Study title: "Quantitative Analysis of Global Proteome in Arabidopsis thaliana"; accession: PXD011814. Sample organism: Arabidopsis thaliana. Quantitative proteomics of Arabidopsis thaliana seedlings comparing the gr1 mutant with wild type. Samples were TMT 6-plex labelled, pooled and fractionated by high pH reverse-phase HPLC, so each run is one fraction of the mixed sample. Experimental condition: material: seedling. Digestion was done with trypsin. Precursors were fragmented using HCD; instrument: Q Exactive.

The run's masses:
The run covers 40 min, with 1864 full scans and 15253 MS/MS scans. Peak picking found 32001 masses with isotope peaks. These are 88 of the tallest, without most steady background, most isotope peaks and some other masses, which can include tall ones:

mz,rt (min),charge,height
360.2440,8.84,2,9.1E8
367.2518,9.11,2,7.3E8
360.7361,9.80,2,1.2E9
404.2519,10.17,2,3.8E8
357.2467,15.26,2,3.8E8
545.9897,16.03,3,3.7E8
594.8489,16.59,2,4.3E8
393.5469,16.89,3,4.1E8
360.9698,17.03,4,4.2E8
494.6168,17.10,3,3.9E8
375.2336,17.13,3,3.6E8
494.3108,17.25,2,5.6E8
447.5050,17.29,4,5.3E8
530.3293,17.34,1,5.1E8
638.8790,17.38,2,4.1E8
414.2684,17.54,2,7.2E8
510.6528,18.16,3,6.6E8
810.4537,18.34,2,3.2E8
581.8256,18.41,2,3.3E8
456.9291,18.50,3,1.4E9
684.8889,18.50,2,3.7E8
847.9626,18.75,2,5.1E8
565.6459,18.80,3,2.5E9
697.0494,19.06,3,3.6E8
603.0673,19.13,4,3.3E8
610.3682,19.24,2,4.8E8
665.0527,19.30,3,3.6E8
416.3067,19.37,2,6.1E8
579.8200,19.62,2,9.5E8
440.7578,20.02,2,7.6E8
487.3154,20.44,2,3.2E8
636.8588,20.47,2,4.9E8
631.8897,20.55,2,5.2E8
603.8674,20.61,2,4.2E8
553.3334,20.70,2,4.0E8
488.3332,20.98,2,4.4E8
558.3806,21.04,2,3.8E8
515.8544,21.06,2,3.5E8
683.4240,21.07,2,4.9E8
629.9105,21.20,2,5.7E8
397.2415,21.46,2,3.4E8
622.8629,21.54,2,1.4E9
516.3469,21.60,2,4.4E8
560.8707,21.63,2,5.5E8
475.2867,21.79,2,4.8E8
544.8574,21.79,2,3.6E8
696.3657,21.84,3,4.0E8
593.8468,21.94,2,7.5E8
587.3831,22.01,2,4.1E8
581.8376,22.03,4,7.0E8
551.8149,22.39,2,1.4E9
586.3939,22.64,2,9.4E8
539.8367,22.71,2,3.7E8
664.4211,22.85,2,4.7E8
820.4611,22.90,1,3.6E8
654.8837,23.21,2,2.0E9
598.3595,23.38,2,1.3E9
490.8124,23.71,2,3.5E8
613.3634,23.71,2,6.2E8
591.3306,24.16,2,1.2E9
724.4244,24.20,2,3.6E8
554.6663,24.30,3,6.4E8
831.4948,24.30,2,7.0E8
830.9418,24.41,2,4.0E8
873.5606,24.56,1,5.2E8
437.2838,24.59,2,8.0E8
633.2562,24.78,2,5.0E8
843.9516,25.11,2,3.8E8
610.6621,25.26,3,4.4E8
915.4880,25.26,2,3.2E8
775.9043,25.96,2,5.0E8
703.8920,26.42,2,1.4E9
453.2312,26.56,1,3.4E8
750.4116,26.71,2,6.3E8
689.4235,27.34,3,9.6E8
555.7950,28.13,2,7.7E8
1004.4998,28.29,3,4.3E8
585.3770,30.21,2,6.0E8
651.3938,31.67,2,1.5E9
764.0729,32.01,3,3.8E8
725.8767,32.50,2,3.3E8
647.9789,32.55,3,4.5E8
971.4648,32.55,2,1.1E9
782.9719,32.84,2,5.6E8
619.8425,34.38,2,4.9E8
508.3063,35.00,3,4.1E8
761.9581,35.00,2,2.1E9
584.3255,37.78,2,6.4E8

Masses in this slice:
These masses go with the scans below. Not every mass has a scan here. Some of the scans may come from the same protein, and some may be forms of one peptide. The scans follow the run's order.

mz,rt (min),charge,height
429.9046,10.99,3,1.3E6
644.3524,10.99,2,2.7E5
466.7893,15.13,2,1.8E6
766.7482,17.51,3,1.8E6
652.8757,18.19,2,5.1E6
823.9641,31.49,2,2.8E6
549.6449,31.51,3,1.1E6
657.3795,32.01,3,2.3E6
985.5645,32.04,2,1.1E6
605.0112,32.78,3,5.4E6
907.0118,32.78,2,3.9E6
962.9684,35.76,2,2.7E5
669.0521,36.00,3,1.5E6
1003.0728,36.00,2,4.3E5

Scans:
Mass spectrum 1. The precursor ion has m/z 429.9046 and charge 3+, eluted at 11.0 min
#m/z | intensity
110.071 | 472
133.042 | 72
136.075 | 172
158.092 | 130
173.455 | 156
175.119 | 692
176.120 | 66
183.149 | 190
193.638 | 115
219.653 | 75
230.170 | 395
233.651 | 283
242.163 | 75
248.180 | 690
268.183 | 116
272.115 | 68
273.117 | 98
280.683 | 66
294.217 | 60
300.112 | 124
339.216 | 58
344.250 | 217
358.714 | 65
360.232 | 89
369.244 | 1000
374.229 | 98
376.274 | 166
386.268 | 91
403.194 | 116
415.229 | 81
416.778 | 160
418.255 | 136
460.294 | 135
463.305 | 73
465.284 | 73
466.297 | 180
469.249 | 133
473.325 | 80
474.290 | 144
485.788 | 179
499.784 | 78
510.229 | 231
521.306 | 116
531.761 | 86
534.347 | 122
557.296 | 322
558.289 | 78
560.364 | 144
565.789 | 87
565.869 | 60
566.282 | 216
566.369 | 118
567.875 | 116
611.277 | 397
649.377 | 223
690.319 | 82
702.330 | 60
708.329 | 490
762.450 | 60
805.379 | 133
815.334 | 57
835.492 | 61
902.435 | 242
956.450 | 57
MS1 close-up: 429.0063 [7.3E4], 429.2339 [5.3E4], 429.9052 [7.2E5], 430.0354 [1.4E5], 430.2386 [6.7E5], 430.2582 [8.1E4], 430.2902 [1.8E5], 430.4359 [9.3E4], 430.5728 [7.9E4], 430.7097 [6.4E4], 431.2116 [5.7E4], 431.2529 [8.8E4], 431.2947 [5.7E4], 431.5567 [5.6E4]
Peak identities: immonium Y 136.075, y1-NH3 158.092, y1 175.119, y1 M+1 176.120, b1^2+ 193.638, whole tag 230.170, b2-NH3^2+ 233.651, b2^2+ 242.163, y2-NH3 273.117, b4^2+ 339.216, b1 386.268, y7^2+ 403.194, b6^2+ 418.255, b2-NH3 466.297, b7^2+ 499.784, y4 510.229, b8^2+ 557.296, y5 611.277, y6-H2O 690.319, y6 708.329, y7 805.379, b6 835.492, y8 902.435
Possible sequences:
  [+229.1629]-RPPPTGYDR (0.99)

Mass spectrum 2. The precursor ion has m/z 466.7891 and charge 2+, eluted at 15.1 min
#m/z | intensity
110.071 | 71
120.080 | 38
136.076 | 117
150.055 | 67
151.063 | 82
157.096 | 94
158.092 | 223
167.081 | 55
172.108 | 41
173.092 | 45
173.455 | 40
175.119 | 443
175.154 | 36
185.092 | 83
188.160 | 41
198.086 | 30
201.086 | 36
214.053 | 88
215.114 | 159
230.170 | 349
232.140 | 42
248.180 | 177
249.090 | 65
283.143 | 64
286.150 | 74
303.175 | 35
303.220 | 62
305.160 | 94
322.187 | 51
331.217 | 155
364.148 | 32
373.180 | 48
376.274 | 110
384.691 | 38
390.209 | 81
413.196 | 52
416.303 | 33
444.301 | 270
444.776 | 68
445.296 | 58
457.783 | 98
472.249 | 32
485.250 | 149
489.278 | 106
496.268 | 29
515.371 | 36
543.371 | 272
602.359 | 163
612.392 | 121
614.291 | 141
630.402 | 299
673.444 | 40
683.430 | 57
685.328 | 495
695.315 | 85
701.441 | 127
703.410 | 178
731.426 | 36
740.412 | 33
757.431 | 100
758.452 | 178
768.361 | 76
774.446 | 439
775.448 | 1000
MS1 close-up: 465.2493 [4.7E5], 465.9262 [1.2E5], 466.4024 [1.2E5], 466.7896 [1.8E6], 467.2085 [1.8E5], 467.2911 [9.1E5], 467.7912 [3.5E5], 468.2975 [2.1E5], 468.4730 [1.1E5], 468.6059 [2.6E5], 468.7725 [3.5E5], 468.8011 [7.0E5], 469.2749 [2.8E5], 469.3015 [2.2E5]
Peak identities: y1-NH3 158.092, y1 175.119, y2-NH3 215.114, whole tag 230.170, y2 232.140, y3-NH3 286.150, y3 303.175, a1 303.220, b1 331.217, y4-NH3 373.180, y4 390.209, a2 416.303, b2 444.301, precursor-H2O^2+ 457.783, y5-NH3 472.249, y5 489.278, a3 515.371, b3 543.371, y6 602.359, b4-H2O 612.392, b4 630.402, a5 673.444, b5-H2O 683.430, b5 701.441, b6 758.452
Possible sequences:
  [+229.1629]-TLVSAGR (0.99)

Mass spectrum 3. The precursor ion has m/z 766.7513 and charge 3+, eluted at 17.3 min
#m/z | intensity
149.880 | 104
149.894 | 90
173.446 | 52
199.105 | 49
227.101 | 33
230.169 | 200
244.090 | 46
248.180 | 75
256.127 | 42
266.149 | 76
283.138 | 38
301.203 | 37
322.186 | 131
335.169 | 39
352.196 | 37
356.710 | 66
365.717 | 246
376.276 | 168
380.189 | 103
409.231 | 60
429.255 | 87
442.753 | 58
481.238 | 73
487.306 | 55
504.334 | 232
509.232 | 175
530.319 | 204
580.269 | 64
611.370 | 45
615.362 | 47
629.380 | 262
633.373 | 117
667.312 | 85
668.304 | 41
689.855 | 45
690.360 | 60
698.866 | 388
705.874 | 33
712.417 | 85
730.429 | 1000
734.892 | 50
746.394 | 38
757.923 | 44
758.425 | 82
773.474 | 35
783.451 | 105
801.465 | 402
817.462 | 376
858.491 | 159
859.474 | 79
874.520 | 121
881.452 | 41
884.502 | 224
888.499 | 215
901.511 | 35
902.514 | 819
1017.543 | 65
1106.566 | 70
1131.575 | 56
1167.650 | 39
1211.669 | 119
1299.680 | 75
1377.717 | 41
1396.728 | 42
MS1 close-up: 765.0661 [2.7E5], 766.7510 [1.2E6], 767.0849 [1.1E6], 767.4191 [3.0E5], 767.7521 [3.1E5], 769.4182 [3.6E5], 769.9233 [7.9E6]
Peak identities: internal-PE 227.101, whole tag 230.169, internal-ASP 256.127, internal-PPA 266.149, internal-PAN 283.138, b1 301.203, y4-H2O^2+ 356.710, y4^2+ 365.717, y1 376.276, internal-PPAN 380.189, y5^2+ 409.231, y2-NH3 487.306, y2 504.334, internal-PPANE 509.232, b3 530.319, internal-PPANEA 580.269, b4-H2O 611.370, y3-H2O 615.362, b4 629.380, y3 633.373, y11-H2O^2+ 689.855, y11-NH3^2+ 690.360, y11^2+ 698.866, b5-H2O 712.417, b5 730.429, a6 773.474, b6-H2O 783.451, b6 801.465, y5 817.462, a7 874.520, b7-H2O 884.502, y6 888.499, b7 902.514, y7 1017.543, y8 1131.575, b10 1167.650, y10 1299.680, y11 1396.728
Possible sequences:
  [+229.1629]-AQTVTATPPANEASPEQK[+229.1629] (0.99)

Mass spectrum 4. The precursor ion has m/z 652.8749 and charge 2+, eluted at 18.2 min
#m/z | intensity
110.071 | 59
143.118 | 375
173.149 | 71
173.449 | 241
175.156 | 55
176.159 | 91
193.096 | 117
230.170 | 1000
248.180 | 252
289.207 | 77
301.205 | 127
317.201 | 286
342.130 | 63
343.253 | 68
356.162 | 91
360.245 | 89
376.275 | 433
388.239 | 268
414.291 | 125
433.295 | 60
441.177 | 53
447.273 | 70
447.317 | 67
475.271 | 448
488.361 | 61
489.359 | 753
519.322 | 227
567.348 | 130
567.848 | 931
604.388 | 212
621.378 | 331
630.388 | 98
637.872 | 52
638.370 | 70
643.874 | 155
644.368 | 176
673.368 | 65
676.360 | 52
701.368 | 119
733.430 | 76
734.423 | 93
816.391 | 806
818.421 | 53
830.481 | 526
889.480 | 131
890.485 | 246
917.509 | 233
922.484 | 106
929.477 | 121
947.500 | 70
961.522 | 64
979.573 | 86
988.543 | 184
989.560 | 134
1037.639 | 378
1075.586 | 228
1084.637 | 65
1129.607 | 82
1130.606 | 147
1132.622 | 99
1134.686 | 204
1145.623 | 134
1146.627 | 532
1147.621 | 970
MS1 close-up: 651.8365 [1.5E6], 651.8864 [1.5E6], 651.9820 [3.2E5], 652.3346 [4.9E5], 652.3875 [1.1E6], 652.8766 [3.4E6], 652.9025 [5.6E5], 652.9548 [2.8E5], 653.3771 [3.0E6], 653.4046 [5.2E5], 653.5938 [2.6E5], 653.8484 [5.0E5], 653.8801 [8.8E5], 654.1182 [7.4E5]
Peak identities: whole tag 230.170, a1 289.207, b1 317.201, internal-PED 342.130, a2 360.245, y1 376.275, b2 388.239, a3 447.273, b3 475.271, y2 489.359, y3 604.388, precursor-H2O^2+ 643.874, precursor-NH3^2+ 644.368, a5 673.368, b5 701.368, y4 733.430, b6 816.391, y5 830.481, y6 917.509, b7 929.477, y7 988.543
Possible sequences:
  [+229.1629]-SASPEDLK[+229.1629] (0.99)

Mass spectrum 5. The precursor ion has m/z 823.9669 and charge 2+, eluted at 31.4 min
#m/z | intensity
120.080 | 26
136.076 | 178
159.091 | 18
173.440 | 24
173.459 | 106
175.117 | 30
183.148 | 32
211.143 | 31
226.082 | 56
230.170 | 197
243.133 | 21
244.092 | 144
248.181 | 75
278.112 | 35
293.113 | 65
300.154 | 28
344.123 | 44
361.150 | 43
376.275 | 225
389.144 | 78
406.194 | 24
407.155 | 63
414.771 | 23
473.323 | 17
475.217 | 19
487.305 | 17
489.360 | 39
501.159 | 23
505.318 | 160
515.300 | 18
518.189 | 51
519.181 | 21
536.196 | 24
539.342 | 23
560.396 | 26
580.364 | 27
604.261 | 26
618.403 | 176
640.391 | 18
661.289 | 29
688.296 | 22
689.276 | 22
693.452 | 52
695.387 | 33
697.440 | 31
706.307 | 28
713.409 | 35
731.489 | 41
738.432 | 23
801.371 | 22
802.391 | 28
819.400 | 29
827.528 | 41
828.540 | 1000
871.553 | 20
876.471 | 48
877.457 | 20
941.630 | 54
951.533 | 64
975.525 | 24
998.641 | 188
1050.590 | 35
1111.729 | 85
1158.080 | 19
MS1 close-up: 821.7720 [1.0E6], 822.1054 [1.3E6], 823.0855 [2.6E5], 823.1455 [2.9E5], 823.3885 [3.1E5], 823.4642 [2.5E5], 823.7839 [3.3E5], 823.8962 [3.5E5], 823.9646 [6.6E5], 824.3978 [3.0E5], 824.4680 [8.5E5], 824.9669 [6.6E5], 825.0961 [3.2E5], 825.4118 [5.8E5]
Peak identities: immonium Y 136.076, internal-LP-CO 183.148, internal-LP 211.143, b2-H2O 226.082, whole tag 230.170, internal-EL 243.133, b2 244.092, internal-NY 278.112, internal-YE 293.113, internal-ELG 300.154, y1 376.275, b3-H2O 389.144, b3 407.155, y2-H2O 487.305, y2 505.318, b4-H2O 518.189, b4-NH3 519.181, b4 536.196, y3 618.403, b6-H2O 688.296, b6-NH3 689.276, b6 706.307, y4 731.489, b7-H2O 801.371, b7 819.400, y5 828.540, y6 941.630, y7 998.641, y8 1111.729
Possible sequences:
  ENYELGLPIIEK[+229.1629] (0.99)

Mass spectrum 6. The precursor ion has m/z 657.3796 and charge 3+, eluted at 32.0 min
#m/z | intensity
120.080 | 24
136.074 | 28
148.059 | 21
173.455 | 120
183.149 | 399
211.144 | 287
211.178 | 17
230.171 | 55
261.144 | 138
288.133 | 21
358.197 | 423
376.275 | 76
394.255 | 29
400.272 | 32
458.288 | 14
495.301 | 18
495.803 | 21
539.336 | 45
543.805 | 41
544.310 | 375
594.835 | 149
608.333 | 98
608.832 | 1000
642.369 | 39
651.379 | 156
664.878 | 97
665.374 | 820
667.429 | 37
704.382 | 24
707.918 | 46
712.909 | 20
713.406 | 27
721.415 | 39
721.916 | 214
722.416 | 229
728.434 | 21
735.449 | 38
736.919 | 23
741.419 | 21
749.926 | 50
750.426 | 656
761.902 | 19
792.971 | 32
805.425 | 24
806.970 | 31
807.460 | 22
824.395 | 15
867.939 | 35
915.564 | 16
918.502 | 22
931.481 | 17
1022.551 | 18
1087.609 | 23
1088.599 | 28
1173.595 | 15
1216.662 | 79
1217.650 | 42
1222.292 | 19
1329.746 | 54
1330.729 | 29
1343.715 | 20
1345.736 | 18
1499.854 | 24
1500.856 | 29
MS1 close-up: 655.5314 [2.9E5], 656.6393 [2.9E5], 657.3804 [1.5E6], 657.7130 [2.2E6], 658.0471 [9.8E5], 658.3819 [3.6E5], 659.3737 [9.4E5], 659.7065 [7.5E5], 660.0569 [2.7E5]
Peak identities: y1 148.059, internal-LP-CO 183.149, internal-LP 211.144, whole tag 230.171, y2 261.144, y3 358.197, b3^2+ 394.255, b5^2+ 458.288, b7^2+ 544.310, b8^2+ 608.832, precursor-H2O^3+ 651.379, b9^2+ 665.374, b10-H2O^2+ 712.909, b10-NH3^2+ 713.406, b10^2+ 721.916, b10^2+ M+1 722.416, b11-H2O^2+ 741.419, b11^2+ 750.426, b12^2+ 806.970, b5 915.564, b7 1087.609, b8 1216.662, b9 1329.746, b11 1499.854, b11 M+1 1500.856
Possible sequences:
  [+229.1629]-K[+229.1629]AEAGGDELLGLPLE (0.99)

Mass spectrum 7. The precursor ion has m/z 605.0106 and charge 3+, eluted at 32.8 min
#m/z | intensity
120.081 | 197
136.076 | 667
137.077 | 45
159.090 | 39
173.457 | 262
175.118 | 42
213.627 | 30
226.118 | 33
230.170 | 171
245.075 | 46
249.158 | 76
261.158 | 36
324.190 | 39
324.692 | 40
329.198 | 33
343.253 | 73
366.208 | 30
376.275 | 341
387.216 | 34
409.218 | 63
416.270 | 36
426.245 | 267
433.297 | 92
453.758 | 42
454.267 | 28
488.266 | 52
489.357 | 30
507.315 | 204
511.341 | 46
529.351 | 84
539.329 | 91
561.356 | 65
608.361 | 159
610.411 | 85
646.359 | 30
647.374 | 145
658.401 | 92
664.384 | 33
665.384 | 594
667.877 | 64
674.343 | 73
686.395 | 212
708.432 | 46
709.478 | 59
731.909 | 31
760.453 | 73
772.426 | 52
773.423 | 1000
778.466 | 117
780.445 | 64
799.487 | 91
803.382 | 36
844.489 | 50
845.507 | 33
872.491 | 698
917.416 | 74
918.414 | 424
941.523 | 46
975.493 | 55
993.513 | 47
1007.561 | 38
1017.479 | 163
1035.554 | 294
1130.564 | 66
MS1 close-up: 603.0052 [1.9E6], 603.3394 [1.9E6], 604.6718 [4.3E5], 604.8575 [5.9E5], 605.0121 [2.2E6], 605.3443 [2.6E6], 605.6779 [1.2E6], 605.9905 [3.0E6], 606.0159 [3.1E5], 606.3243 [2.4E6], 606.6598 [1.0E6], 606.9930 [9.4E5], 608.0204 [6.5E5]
Peak identities: immonium Y 136.076, immonium Y M+1 137.077, whole tag 230.170, internal-ED 245.075, y4-H2O^2+ 324.190, y1 376.275, b2 416.270, y2 507.315, b3-H2O 511.341, b3 529.351, y3 608.361, y4-H2O 647.374, b4 658.401, y4 665.384, y5-H2O 760.453, b5 773.423, y5 778.466, b6 872.491, y6 941.523, a7 1007.561, b7 1035.554
Possible sequences:
  [+229.1629]-VSLEDVYLGTMK[+229.1629] (0.99)

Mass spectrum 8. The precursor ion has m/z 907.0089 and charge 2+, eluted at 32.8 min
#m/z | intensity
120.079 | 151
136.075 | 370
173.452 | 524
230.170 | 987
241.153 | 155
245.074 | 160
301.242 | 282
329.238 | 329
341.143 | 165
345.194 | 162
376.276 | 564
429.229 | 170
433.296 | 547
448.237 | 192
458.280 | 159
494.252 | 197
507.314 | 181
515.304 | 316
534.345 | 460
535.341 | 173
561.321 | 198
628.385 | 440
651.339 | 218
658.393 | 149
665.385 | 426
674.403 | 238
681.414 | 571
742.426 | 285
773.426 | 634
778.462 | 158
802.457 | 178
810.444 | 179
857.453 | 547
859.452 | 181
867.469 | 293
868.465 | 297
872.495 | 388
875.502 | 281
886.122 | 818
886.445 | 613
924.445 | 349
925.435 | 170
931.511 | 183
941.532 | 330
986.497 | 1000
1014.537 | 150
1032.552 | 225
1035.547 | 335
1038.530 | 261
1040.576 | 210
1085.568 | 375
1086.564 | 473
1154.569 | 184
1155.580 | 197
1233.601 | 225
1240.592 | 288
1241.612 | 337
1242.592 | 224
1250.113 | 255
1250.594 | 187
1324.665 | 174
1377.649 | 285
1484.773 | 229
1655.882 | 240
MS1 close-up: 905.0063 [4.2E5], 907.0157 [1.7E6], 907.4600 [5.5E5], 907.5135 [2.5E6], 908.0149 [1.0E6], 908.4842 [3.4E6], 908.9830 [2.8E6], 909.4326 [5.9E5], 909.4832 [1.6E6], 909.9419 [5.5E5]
The same neutral mass as scan 7, at another charge and at about the same time. The peaks in common include that scan's b5, b6, b7, y1, y2, y4, y5 and y6.
Peak identities: immonium Y 136.075, whole tag 230.170, a1 301.242, b1 329.238, y1 376.276, y2 507.314, b4 658.393, y4 665.385, b5 773.426, y5 778.462, b6 872.495, y6 941.532, b7 1035.547, y11 1484.773
Possible sequences:
  [+229.1629]-VSLEDVYLGTMK[+229.1629] (0.99)

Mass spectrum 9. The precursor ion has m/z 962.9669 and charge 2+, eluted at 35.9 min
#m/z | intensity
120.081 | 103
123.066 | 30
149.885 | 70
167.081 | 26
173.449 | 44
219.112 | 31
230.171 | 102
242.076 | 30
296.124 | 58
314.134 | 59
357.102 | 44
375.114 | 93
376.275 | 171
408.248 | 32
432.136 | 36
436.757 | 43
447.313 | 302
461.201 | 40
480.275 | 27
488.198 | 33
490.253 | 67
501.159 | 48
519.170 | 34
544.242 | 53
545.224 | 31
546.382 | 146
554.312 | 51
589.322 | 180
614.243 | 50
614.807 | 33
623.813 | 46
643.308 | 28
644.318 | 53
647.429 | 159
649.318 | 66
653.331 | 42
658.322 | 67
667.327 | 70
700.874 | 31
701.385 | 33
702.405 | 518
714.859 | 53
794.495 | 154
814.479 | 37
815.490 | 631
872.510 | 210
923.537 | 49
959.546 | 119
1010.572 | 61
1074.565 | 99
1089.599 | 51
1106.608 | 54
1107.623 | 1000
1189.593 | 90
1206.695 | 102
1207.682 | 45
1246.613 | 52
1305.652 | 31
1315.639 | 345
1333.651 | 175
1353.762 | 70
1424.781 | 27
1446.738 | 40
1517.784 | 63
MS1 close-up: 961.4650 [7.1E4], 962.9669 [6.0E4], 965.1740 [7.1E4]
Peak identities: -
Possible sequences: none found

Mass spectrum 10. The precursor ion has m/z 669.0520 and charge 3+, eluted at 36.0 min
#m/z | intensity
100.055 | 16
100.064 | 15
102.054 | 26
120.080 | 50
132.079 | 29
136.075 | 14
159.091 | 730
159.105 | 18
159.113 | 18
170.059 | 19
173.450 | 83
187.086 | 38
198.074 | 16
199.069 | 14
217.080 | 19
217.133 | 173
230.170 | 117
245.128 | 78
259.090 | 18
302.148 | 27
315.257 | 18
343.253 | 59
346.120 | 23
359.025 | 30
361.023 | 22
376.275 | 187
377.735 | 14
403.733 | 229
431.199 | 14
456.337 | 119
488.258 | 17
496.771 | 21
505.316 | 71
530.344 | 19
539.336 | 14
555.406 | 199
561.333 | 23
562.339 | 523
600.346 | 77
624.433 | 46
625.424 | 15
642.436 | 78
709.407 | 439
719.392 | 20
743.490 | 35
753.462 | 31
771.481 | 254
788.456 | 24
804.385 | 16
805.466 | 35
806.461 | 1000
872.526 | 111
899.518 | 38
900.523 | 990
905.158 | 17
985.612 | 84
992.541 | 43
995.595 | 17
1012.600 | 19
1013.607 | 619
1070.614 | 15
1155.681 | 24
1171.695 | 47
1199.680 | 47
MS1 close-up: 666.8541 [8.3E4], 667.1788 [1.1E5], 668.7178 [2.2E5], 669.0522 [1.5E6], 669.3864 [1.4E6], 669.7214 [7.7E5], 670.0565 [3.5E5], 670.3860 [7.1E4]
Peak identities: immonium E 102.054, immonium F 120.080, immonium W 159.091, internal-SE-H2O 199.069, internal-SE 217.080, internal-PF-CO 217.133, whole tag 230.170, internal-PF 245.128, internal-EE 259.090, internal-PFG 302.148, a1 315.257, b1 343.253, y1 376.275, y5^2+ 403.733, b2 456.337, y6-NH3^2+ 488.258, y6^2+ 496.771, y2 505.316, b3 555.406, y3 562.339, b4-H2O 624.433, b4 642.436, y4 709.407, a5 743.490, b5-H2O 753.462, b5 771.481, y5-H2O 788.456, y5 806.461, a6 872.526, b6 900.523, a7 985.612, y6 992.541, b7-H2O 995.595, b7 1013.607, a8 1171.695, b8 1199.680
Possible sequences:
  [+229.1629]-LLVSEELWPFGEK[+229.1629] (0.99)

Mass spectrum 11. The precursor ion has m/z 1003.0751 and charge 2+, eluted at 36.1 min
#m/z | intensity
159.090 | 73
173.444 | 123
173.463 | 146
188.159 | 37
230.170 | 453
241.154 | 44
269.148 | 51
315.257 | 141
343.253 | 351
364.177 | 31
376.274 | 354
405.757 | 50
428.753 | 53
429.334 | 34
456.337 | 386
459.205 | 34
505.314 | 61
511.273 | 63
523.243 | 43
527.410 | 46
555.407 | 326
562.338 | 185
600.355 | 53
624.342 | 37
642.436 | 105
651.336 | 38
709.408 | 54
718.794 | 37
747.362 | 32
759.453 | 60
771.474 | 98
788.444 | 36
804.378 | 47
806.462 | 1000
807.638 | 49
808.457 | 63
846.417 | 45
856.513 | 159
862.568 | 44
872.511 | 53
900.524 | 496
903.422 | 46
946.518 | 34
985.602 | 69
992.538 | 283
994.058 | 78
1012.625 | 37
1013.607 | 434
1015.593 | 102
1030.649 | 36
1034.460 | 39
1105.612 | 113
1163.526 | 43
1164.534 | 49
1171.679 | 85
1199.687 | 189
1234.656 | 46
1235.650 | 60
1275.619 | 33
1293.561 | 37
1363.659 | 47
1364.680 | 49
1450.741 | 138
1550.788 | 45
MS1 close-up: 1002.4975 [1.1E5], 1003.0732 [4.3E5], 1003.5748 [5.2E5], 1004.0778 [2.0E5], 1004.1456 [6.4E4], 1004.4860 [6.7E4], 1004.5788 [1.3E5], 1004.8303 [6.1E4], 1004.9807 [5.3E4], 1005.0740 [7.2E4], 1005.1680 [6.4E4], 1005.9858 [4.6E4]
The same neutral mass as scan 10, in a different charge state and at about the same time. The peaks in common include that scan's b7, b8, y1, y2, y3, y4, y5 and y6.
Peak identities: immonium W 159.090, whole tag 230.170, a1 315.257, b1 343.253, y1 376.274, b2 456.337, internal-SEEL 459.205, y2 505.314, a3 527.410, b3 555.407, y3 562.338, b4 642.436, y4 709.408, b5 771.474, y5-H2O 788.444, y5 806.462, b6 900.524, y6 992.538, precursor-H2O^2+ 994.058, b7 1013.607, y7 1105.612, b8 1199.687, y8 1234.656, y8 M+1 1235.650, y10 1450.741
Possible sequences:
  [+229.1629]-LLVSEELWPFGEK[+229.1629] (0.99)

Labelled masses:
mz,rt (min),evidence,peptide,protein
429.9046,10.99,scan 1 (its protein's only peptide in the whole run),[+229.1629]-RPPPTGYDR,SRL1 (rests on one peptide)
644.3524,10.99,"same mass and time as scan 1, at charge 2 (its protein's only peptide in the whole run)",[+229.1629]-RPPPTGYDR,SRL1 (rests on one peptide)
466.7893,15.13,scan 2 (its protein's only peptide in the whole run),[+229.1629]-TLVSAGR,At1g08570 (rests on one peptide)
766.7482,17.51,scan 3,[+229.1629]-AQTVTATPPANEASPEQK[+229.1629],PORC
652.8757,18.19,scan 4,[+229.1629]-SASPEDLK[+229.1629],ATJ3
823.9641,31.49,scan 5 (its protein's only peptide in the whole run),ENYELGLPIIEK[+229.1629],CCOAOMT1 (rests on one peptide)
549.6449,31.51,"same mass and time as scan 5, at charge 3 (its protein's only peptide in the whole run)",ENYELGLPIIEK[+229.1629],CCOAOMT1 (rests on one peptide)
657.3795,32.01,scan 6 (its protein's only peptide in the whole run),[+229.1629]-K[+229.1629]AEAGGDELLGLPLE,RPS17 (rests on one peptide)
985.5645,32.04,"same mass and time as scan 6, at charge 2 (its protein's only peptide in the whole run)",[+229.1629]-K[+229.1629]AEAGGDELLGLPLE,RPS17 (rests on one peptide)
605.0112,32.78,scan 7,[+229.1629]-VSLEDVYLGTMK[+229.1629],ATJ3
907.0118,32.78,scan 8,[+229.1629]-VSLEDVYLGTMK[+229.1629],ATJ3
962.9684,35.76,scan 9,not assigned,-
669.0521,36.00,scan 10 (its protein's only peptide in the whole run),[+229.1629]-LLVSEELWPFGEK[+229.1629],PPC1 (rests on one peptide)
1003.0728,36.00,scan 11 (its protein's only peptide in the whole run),[+229.1629]-LLVSEELWPFGEK[+229.1629],PPC1 (rests on one peptide)

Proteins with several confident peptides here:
- Scans 4, 7 and 8: 2 peptides of Chaperone protein dnaJ 3 (ATJ3, Q94AW8). These scans cover residues 24-31 and 127-138 of its 420 residues.